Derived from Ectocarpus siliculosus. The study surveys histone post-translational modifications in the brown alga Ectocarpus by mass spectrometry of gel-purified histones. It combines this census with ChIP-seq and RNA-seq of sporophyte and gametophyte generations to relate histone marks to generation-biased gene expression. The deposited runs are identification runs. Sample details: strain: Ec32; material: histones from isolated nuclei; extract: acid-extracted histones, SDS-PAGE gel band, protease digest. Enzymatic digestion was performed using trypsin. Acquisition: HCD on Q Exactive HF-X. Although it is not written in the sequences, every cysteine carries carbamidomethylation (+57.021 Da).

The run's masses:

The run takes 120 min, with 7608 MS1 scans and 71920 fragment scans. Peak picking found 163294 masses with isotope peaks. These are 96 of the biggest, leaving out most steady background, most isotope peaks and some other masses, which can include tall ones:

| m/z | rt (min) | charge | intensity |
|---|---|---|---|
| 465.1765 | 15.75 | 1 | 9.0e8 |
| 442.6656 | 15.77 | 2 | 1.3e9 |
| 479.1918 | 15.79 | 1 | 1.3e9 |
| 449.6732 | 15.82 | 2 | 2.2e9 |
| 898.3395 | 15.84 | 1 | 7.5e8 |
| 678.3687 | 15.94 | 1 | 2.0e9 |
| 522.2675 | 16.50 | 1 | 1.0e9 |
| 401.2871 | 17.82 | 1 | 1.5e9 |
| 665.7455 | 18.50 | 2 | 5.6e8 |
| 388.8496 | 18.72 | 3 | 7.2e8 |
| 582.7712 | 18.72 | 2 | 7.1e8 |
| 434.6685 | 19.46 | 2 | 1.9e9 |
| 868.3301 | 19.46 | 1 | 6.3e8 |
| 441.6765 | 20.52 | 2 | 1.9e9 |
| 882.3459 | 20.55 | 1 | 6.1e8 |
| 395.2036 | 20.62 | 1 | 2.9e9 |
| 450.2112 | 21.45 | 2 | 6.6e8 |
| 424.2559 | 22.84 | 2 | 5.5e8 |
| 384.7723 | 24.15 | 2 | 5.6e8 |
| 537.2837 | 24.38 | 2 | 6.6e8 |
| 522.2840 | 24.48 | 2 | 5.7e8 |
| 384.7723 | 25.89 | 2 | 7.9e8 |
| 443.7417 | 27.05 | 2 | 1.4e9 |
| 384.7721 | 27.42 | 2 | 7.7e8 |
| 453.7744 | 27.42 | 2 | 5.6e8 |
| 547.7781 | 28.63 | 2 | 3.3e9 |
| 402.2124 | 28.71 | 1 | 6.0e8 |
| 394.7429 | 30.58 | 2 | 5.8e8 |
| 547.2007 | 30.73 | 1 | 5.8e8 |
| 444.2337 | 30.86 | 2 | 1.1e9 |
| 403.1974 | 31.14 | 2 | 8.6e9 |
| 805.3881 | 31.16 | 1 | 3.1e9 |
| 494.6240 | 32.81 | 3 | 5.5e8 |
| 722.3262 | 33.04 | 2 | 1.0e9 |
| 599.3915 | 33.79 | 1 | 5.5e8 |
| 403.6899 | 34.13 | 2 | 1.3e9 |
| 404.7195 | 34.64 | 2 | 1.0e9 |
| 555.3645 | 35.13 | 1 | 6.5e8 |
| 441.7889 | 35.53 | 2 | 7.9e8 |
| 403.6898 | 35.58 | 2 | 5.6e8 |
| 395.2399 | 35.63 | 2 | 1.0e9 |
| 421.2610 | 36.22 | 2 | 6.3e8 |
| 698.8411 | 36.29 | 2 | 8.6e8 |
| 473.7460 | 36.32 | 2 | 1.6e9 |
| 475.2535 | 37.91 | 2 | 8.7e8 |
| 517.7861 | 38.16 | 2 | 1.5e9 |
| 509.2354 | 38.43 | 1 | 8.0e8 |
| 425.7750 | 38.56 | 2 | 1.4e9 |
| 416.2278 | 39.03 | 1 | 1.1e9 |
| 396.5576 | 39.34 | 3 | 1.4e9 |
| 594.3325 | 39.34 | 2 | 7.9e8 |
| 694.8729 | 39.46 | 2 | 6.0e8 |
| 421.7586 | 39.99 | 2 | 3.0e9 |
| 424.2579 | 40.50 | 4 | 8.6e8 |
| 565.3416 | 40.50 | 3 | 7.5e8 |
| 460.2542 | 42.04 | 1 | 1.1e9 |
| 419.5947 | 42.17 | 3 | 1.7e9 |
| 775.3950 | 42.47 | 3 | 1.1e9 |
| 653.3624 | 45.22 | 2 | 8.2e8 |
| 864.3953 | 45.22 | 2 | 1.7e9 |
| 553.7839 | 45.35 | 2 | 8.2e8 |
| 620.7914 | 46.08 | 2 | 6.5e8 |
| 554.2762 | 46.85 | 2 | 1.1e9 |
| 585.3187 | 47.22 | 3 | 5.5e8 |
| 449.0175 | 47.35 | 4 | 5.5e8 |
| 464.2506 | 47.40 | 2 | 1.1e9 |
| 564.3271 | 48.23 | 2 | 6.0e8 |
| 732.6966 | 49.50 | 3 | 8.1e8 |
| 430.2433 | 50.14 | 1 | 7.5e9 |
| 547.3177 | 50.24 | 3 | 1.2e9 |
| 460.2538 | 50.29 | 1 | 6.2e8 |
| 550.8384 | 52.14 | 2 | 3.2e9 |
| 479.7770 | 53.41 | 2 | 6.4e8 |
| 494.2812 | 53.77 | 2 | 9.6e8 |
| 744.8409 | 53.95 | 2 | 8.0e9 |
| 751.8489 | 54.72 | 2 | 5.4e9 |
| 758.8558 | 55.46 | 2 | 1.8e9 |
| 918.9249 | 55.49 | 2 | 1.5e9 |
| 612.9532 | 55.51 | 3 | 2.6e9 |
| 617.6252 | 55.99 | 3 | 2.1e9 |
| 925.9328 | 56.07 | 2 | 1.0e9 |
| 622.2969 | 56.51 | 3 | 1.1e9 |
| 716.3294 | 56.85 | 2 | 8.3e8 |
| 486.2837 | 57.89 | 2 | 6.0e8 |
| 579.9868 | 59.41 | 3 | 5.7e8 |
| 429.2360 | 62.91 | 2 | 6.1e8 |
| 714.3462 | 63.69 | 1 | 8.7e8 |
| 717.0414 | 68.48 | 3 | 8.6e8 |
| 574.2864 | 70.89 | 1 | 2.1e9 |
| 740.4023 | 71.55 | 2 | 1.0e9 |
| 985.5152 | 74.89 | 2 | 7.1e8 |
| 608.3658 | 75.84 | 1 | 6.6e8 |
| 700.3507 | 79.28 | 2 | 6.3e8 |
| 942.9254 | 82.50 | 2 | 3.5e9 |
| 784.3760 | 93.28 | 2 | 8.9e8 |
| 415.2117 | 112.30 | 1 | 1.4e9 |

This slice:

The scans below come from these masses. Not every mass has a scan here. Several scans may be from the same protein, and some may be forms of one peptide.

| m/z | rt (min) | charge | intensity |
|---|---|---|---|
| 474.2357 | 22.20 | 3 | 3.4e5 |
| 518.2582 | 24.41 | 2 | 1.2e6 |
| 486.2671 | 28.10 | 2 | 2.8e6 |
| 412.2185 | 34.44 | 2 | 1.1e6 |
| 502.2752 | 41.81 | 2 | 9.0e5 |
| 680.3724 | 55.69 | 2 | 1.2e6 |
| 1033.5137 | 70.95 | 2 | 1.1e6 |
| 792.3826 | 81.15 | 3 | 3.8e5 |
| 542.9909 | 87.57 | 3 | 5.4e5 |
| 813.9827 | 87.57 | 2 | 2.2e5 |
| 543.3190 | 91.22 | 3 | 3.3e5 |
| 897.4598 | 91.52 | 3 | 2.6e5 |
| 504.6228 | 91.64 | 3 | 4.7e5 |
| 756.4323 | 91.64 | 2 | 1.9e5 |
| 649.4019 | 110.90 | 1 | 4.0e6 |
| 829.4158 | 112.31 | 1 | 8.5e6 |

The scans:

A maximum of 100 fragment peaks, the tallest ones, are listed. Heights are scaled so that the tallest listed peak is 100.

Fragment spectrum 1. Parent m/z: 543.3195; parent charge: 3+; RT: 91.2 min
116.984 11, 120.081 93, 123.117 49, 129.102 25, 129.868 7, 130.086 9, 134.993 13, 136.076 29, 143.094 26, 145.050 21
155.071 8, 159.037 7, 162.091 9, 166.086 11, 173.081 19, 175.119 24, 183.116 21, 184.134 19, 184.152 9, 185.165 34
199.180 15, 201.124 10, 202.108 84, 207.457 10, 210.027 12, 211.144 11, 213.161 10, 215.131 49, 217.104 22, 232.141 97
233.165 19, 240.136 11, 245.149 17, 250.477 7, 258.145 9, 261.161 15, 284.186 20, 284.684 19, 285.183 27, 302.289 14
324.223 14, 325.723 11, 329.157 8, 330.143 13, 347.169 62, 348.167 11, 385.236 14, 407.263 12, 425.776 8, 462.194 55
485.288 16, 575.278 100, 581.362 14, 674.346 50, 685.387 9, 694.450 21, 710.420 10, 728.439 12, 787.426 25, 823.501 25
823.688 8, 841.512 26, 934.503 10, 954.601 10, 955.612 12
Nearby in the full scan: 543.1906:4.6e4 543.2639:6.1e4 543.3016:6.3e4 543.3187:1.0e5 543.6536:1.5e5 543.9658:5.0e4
Fragment annotation: 175.119: y1, 232.141: y2, 347.169: y3, 462.194: y4, 575.278: y5, 674.346: y6, 787.426: y7, 934.503: y8, 258.145: b2, 581.362: b5, 694.450: b6, 841.512: b7, 954.601: b8, 329.157: y3-H2O, 330.143: y3-NH3, 240.136: b2-H2O, 823.501: b7-H2O, 185.165: int(LV-CO), 211.144: int(LP), 213.161: int(LV), 233.165: int(LF-CO), 261.161: int(LF), 120.081: immonium F, 955.612: b8+i
Best candidate: EKLPLLFLVIDN(+0.98)GR [99%]
Source protein: Pyruvate dehydrogenase (PDH, D8LEK3)

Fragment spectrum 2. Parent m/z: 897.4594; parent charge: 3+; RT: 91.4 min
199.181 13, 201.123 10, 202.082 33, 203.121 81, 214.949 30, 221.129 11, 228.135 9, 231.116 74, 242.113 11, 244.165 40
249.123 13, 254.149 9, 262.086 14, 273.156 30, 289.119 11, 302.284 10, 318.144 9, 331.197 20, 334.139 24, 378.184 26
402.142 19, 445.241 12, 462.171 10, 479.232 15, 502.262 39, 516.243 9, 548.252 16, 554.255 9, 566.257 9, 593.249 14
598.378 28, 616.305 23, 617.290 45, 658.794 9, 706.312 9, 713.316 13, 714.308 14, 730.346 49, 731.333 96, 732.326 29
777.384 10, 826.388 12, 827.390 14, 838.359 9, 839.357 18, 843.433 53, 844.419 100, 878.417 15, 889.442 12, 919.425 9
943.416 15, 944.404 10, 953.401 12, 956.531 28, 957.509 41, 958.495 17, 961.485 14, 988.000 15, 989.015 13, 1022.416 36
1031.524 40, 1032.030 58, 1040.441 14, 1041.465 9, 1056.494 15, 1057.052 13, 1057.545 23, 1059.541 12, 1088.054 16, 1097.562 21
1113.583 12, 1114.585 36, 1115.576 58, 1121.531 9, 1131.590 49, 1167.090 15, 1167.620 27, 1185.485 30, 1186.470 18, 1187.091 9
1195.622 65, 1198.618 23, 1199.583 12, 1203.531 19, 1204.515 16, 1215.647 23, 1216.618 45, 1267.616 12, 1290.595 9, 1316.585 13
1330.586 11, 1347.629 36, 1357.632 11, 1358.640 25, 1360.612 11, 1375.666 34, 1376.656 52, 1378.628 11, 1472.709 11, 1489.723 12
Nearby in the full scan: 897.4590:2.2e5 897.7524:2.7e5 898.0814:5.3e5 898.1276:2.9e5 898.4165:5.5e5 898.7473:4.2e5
Fragment annotation: 598.378: y5, 988.000: y17(2+), 1031.524: y18(2+), 1088.054: y19(2+), 1131.590: y20(2+), 1167.090: y21(2+), 1195.622: y22(2+), 202.082: b3, 516.243: b7, 1216.618: y10-NH3, 1187.091: y22-NH3(2+), 1032.030: y18(2+)+i
Best candidate: SGGVGASISAIVSEELYDELDAPVRR [90%]
Source protein: Pyruvate dehydrogenase (PDH, D8LEK3)

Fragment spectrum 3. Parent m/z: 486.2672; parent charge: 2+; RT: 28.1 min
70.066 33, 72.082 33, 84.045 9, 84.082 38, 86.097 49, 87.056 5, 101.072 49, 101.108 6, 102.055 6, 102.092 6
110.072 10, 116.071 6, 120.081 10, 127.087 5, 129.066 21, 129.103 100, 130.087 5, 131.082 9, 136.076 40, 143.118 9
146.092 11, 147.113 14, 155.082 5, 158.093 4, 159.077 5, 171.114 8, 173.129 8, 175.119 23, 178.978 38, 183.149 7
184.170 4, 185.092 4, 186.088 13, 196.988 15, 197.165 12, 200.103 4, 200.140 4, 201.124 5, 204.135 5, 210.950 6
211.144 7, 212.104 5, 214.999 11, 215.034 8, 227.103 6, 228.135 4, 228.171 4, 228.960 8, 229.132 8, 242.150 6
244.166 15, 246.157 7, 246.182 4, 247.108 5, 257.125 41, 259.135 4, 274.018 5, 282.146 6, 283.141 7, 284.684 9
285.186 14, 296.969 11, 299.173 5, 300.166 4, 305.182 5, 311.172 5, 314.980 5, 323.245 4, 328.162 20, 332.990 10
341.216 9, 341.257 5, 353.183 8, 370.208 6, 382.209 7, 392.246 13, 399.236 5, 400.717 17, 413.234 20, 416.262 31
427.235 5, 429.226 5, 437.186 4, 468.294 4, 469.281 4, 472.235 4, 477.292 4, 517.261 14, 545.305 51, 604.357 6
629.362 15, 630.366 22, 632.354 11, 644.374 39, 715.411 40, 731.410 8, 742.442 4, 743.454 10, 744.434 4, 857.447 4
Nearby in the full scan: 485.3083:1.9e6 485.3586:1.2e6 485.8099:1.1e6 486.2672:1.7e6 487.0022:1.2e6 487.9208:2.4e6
Fragment annotation: 175.119: y1, 715.411: y7, 129.066: b2, 200.103: b3, 257.125: b4, 370.208: b5, 469.281: b6, 158.093: y1-NH3, 413.234: y9-H2O(2+), 101.072: a2, 242.150: int(AGL), 341.216: int(AGLV), 72.082: immonium V, 86.097: immonium L/I
Best candidate: GAAGLVAAADR [40%]
Source protein: Uncharacterized protein (Esi_0201_0048, D8LI42), if the peptide is right

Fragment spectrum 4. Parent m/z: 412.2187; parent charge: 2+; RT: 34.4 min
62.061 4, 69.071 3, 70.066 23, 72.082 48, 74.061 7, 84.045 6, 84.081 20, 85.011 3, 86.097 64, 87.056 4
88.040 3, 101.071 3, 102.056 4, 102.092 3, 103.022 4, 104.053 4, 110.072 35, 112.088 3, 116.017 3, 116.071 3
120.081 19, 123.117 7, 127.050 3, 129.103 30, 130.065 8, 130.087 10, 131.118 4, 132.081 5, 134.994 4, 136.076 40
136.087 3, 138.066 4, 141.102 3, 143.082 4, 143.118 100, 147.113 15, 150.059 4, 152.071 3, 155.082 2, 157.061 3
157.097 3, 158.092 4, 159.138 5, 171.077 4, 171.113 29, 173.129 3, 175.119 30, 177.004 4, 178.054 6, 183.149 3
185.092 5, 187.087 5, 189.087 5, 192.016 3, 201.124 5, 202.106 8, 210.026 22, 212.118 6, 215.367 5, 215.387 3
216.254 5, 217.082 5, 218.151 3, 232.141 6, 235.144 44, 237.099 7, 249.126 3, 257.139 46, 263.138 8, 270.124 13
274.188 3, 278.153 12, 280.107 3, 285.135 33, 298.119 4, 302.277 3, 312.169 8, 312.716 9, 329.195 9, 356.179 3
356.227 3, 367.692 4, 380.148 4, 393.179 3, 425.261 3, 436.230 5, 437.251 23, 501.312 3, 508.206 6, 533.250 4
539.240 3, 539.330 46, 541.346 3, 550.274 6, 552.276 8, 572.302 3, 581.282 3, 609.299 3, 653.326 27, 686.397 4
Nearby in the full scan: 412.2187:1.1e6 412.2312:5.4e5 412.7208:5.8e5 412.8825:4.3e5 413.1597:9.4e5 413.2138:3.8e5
Fragment annotation: 175.119: y1, 274.188: y2, 437.251: y3, 552.276: y4, 653.326: y5, 171.113: b2, 158.092: y1-NH3, 367.692: y6-H2O(2+), 143.118: a2, 380.148: int(TDY), 72.082: immonium V, 74.061: immonium T, 88.040: immonium D, 112.088: immonium R-NH3, 136.076: immonium Y
Best candidate: AVTDYVR [98%]
Source protein: Pyruvate dehydrogenase (PDH, D8LEK3)

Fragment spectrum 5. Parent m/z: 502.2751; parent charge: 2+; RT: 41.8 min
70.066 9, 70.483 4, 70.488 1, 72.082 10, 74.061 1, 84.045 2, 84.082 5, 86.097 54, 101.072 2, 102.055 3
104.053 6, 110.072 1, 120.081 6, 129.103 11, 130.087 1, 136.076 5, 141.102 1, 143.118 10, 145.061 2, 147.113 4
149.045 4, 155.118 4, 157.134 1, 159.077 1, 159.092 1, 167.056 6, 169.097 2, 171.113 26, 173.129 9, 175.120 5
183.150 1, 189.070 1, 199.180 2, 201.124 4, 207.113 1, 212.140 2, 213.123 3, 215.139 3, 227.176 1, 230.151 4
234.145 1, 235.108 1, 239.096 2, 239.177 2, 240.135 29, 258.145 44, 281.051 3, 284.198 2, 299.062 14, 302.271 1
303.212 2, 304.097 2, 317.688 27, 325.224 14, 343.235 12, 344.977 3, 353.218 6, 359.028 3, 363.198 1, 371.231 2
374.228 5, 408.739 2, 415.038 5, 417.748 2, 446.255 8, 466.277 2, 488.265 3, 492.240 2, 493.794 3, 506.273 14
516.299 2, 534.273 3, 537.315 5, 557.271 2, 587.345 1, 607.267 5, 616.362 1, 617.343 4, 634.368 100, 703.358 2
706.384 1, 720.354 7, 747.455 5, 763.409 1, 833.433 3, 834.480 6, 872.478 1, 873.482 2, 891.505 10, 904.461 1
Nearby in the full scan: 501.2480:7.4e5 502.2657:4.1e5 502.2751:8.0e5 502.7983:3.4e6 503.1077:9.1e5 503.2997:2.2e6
Fragment annotation: 175.120: y1, 363.198: y3, 492.240: y4, 607.267: y5, 720.354: y6, 833.433: y7, 904.461: y8, 171.113: b2, 284.198: b3, 143.118: a2, 72.082: immonium V, 74.061: immonium T, 84.045: immonium E-H2O, 86.097: immonium L/I, 102.055: immonium E
Best candidate: VAILDESTR [99%]
Source protein: Pyruvate dehydrogenase (PDH, D8LEK3)

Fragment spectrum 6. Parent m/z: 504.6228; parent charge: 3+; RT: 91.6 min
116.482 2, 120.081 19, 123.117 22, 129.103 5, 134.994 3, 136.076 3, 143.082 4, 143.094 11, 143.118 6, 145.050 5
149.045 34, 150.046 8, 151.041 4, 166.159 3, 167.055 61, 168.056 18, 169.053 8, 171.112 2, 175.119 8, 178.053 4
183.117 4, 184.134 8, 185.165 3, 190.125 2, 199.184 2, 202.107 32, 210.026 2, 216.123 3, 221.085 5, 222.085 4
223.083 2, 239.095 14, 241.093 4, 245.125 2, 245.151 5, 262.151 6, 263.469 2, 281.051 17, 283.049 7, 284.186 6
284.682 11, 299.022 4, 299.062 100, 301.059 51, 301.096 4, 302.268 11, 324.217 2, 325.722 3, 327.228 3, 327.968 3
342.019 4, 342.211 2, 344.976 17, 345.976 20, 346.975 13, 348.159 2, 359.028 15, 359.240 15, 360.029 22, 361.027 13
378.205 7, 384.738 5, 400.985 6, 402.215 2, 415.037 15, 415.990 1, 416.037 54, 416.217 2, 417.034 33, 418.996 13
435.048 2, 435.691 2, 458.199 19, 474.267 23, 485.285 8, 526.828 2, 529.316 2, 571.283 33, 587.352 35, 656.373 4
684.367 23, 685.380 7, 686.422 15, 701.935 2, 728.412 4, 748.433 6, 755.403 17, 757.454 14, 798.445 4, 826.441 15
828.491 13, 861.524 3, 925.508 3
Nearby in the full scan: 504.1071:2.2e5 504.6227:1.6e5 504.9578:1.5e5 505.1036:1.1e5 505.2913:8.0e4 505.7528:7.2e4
Fragment annotation: 175.119: y1, 359.240: y3, 474.267: y4, 587.352: y5, 686.422: y6, 757.454: y7, 828.491: y8, 458.199: b4, 571.283: b5, 684.367: b6, 755.403: b7, 378.205: b7(2+), 826.441: b8, 925.508: b9, 342.211: y3-NH3, 656.373: a6, 798.445: a8
Best candidate: RGEDLIAAVLDLAR [99%]
Source protein: Pyruvate dehydrogenase (PDH, D8LEK3)

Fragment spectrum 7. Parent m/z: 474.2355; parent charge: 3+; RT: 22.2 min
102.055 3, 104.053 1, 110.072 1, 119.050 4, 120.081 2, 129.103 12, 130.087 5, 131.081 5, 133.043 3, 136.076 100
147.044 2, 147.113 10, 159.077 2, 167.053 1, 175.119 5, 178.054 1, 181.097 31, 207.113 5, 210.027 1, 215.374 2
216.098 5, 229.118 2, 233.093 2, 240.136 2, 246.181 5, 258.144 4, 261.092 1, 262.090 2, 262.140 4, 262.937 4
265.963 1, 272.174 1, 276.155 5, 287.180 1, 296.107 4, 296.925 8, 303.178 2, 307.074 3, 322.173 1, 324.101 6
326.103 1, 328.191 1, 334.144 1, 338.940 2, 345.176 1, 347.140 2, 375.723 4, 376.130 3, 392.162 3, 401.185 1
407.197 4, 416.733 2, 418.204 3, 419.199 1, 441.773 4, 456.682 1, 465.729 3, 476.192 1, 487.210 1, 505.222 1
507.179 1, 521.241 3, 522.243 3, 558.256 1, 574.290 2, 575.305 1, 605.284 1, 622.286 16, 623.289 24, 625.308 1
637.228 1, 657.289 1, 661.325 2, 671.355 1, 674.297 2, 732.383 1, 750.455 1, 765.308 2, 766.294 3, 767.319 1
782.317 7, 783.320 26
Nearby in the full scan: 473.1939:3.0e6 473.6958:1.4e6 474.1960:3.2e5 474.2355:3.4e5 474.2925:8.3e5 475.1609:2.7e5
Fragment annotation: 175.119: y1, 303.178: y3, 418.204: y4, 574.290: y6, 661.325: y7, 505.222: b4, 345.176: b6(2+), 401.185: y4-NH3, 487.210: b4-H2O, 102.055: a1, 110.072: immonium H
Best candidate: EHTHALASGVDAGR [90%]
Source protein: Pyruvate dehydrogenase (PDH, D8LEK3)
Looks chimeric with: YCTNMEK [z=2] - 147.113: y1, 276.155: y2, 324.101: b2, 407.197: y3, 521.241: y4, 622.286: y5, 782.317: y6

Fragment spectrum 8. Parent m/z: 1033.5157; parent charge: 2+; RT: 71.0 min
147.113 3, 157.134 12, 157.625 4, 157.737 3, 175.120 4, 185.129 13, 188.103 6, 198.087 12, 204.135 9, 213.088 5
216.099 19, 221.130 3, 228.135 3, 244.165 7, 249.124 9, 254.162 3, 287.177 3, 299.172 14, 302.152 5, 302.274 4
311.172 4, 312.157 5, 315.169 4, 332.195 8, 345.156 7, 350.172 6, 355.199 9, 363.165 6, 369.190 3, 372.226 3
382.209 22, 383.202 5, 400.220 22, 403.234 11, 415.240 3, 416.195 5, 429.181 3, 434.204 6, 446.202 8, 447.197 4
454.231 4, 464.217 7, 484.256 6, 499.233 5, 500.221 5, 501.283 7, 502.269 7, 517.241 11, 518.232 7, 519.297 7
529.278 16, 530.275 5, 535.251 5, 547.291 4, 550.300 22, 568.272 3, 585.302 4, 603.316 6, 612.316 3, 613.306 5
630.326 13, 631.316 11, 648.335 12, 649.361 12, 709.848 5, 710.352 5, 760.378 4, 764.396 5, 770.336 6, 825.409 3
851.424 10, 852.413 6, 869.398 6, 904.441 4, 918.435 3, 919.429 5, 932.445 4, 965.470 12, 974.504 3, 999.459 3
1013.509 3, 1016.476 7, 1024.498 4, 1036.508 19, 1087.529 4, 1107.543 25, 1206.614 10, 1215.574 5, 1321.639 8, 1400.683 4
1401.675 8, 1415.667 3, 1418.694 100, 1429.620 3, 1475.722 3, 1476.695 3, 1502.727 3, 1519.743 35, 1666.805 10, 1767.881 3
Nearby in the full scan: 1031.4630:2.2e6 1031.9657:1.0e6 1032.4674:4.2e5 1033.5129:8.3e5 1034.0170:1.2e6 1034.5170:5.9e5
Fragment annotation: 147.113: y1, 204.135: y2, 332.195: y3, 403.234: y4, 550.300: y5, 649.361: y6, 764.396: y7, 851.424: y8, 965.470: y9, 1036.508: y10, 1107.543: y11, 1206.614: y12, 1321.639: y13, 1418.694: y14, 709.848: y14(2+), 1519.743: y15, 760.378: y15(2+), 1666.805: y16, 185.129: b2, 299.172: b3, 400.220: b4, 547.291: b5, 648.335: b6, 315.169: y3-NH3, 1400.683: y14-H2O, 1401.675: y14-NH3, 1502.727: y15-NH3, 932.445: y18-H2O(2+), 382.209: b4-H2O, 529.278: b5-H2O, 630.326: b6-H2O, 631.316: b6-NH3, 157.134: a2, 372.226: a4, 519.297: a5, 1024.498: precursor-H2O(2+), 188.103: int(NT-CO), 198.087: int(NT-H2O), 213.088: int(PD), 216.099: int(NT), 221.130: int(TF-CO), 228.135: int(IN), 249.124: int(TF), 312.157: int(PDV), 345.156: int(NTF-H2O), 350.172: int(TFT), 363.165: int(NTF), 454.231: int(PDVAA), 464.217: int(NTFT), 568.272: int(PDVAAN), 710.352: y14(2+)+i
Best candidate: AINTFTPDVAANSDVFAQGK [99%]
Source protein: Pyruvate dehydrogenase (PDH, D8LEK3)

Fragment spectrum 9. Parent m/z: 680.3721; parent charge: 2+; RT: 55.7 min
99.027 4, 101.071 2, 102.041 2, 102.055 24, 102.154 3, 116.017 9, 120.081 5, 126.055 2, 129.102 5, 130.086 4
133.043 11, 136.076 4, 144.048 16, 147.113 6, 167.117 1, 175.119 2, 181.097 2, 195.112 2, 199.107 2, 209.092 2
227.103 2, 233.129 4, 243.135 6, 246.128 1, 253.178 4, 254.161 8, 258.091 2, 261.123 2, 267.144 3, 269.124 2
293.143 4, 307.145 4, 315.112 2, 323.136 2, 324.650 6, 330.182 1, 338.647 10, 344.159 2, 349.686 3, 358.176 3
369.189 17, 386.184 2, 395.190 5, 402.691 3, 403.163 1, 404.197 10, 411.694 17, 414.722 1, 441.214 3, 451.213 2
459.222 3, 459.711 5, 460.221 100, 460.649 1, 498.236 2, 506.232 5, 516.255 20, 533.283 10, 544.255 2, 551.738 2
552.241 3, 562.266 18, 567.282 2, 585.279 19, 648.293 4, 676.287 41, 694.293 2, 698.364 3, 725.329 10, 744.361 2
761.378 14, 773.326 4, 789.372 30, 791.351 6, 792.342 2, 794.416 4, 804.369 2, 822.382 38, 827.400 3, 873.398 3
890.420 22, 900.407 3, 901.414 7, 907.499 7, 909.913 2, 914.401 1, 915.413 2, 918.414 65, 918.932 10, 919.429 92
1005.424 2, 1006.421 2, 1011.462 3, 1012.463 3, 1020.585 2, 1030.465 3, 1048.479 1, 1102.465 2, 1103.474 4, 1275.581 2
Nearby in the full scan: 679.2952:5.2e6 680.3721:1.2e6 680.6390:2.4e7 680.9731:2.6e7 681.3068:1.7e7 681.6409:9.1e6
Fragment annotation: 175.119: y1, 567.282: y4, 794.416: y6, 907.499: y7, 1020.585: y8, 269.124: b3, 323.136: b4-NH3, 101.071: immonium Q, 136.076: immonium Y
Best candidate: NGPAILQVQTYR [70%]
Source protein: Pyruvate dehydrogenase (PDH, D8LEK3), if the peptide is right

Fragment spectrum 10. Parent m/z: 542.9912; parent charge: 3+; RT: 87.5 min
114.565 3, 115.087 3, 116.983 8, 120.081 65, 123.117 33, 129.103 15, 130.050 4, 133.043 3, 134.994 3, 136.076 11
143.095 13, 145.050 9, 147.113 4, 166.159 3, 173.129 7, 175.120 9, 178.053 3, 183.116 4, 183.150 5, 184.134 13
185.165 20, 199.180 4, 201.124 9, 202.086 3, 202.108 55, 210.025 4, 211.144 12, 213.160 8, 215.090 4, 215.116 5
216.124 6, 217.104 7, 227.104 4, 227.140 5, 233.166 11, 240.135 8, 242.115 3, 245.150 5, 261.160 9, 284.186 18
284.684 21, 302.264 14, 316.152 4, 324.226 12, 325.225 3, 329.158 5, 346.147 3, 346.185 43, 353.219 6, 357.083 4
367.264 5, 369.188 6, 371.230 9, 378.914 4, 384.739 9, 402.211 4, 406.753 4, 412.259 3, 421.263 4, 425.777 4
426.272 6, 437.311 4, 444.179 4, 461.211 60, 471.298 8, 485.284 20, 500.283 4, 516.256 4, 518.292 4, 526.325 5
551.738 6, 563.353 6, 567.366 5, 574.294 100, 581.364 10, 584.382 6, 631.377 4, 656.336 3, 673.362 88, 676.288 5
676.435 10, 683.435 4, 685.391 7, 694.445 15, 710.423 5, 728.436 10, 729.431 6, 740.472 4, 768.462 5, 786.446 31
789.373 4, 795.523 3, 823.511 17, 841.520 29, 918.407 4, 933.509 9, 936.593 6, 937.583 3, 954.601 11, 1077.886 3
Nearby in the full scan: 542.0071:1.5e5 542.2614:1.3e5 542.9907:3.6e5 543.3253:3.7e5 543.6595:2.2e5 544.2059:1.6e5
Compared with scan 1, this peptide measures about 0.98 Da lighter. Shared peaks include that scan's b5, b6, b7, b8 and y1. Shifted by that mass: that scan's y3 to 346.185, y4 to 461.211, y5 to 574.294, y6 to 673.362, y7 to 786.446.
Fragment annotation: 175.120: y1, 346.185: y3, 461.211: y4, 574.294: y5, 673.362: y6, 786.446: y7, 933.509: y8, 371.230: b3, 581.364: b5, 694.445: b6, 841.520: b7, 421.263: b7(2+), 954.601: b8, 215.116: y2-NH3, 329.158: y3-NH3, 444.179: y4-NH3, 656.336: y6-NH3, 240.135: b2-H2O, 353.219: b3-H2O, 563.353: b5-H2O, 676.435: b6-H2O, 823.511: b7-H2O, 412.259: b7-H2O(2+), 936.593: b8-H2O, 937.583: b8-NH3, 183.150: int(LP-CO), 185.165: int(LV-CO), 211.144: int(LP), 213.160: int(LV), 233.166: int(LF-CO), 261.160: int(LF), 324.226: int(LPL), 437.311: int(LPLL), 471.298: int(PLLF), 584.382: int(PLLFL), 120.081: immonium F
Best candidate: EKLPLLFLVIDNGR [99%]
Source protein: Pyruvate dehydrogenase (PDH, D8LEK3)

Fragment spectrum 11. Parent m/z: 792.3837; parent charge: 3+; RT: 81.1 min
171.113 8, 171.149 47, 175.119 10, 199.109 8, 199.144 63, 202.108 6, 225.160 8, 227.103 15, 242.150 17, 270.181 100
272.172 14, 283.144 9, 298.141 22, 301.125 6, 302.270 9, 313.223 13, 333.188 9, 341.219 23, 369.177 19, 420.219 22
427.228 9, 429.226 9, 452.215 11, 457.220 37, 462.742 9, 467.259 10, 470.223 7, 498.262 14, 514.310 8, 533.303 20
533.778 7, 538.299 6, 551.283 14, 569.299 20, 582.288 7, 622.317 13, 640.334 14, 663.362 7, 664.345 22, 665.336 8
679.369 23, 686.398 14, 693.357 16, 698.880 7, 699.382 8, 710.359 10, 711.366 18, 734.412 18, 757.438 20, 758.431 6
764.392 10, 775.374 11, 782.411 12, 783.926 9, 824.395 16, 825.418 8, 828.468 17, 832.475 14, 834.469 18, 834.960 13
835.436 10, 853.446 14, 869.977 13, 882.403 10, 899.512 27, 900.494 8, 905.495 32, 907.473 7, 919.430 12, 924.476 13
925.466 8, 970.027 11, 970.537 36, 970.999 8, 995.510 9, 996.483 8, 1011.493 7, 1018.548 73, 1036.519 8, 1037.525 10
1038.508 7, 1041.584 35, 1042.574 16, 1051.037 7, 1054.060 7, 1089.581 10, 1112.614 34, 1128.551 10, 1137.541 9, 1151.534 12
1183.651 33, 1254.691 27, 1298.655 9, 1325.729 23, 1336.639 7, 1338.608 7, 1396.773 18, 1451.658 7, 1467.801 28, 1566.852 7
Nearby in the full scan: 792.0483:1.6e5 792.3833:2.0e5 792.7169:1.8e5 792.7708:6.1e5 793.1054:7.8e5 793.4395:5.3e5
Fragment annotation: 175.119: y1, 333.188: y3, 420.219: y4, 533.303: y5, 664.345: y6, 905.495: y8, 1036.519: y9, 1151.534: y10, 1336.639: y12, 1451.658: y13, 1037.525: y20(2+), 301.125: b2, 457.220: b4, 710.359: b7, 824.395: b8, 1038.508: b10, 1338.608: b13, 775.374: y7-NH3, 429.226: a4, 711.366: b7+i
Best candidate: HYGVPGVNVDGQDMLQMLSTGR selected as M+1 [99%]
Source protein: Pyruvate dehydrogenase (PDH, D8LEK3)

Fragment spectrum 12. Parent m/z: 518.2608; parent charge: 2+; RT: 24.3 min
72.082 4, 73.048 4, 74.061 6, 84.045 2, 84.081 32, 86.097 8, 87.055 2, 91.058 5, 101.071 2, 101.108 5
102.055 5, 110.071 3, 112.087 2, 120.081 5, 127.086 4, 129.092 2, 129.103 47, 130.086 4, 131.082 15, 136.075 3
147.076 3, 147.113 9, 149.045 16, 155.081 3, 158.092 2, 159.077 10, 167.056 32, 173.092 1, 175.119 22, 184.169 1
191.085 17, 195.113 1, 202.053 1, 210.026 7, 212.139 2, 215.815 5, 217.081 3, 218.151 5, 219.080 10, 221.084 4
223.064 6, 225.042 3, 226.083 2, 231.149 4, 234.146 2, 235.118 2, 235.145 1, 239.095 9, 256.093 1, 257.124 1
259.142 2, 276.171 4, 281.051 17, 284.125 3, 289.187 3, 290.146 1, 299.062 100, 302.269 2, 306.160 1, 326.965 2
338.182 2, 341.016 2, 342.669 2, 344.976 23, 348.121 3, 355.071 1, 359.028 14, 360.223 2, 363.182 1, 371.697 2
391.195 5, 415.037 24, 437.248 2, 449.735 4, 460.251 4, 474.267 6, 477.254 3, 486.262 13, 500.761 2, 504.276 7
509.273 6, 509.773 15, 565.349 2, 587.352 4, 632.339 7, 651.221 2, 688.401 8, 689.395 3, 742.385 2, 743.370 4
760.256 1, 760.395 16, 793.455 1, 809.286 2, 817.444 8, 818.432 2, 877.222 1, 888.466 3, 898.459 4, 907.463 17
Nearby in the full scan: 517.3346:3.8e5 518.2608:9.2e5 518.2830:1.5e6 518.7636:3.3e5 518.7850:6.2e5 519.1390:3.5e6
Fragment annotation: 147.113: y1, 218.151: y2, 289.187: y3, 360.223: y4, 474.267: y5, 587.352: y6, 688.401: y7, 817.444: y8, 219.080: b2, 348.121: b3, 129.103: y1-H2O, 130.086: y1-NH3, 155.081: b2-CH4SO, 284.125: b3-CH4SO, 191.085: a2, 486.262: precursor-CH4SO(2+), 74.061: immonium T, 84.045: immonium E-H2O, 84.081: immonium K-NH3, 86.097: immonium L/I, 87.055: immonium N, 101.108: immonium K, 102.055: immonium E
Best candidate: M(+15.99)AETLNAAAK [90%]
Source protein: Pyruvate dehydrogenase (PDH, D8LEK3)
Looks chimeric with: KFQQLTDR [z=2] - 175.119: y1, 276.171: b2, 290.146: y2, 391.195: y3, 504.276: y4, 632.339: y5, 760.395: y6, 907.463: y7

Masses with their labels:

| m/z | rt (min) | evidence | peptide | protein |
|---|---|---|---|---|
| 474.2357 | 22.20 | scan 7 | EHTHALASGVDAGR | PDH |
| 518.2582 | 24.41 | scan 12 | M(+15.99)AETLNAAAK | PDH |
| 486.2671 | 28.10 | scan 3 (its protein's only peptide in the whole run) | GAAGLVAAADR (only a guess) | Uncharacterized protein (D8LI42), if the peptide is right (rests on one peptide) |
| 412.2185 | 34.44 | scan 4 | AVTDYVR | PDH |
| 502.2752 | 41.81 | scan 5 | VAILDESTR | PDH |
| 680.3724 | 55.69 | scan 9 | NGPAILQVQTYR (uncertain) | PDH, if the peptide is right |
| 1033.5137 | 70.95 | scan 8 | AINTFTPDVAANSDVFAQGK | PDH |
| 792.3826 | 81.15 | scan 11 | HYGVPGVNVDGQDMLQMLSTGR selected as M+1 | PDH |
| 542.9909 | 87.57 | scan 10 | EKLPLLFLVIDNGR | PDH |
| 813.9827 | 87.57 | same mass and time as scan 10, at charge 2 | EKLPLLFLVIDNGR | PDH |
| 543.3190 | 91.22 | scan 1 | EKLPLLFLVIDN(+0.98)GR | PDH |
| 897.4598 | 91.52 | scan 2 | SGGVGASISAIVSEELYDELDAPVRR | PDH |
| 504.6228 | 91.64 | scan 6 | RGEDLIAAVLDLAR | PDH |
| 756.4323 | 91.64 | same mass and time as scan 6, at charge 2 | RGEDLIAAVLDLAR | PDH |
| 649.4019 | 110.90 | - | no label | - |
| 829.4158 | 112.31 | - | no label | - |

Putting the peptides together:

- Scans 1, 2, 4, 5, 6, 7, 8, 10, 11 and 12: 9 peptides of Pyruvate dehydrogenase (PDH, D8LEK3). These scans cover residues 167-180, 262-334, 736-770 and 791-804 of its 806 residues. Scan 9 may belong here too.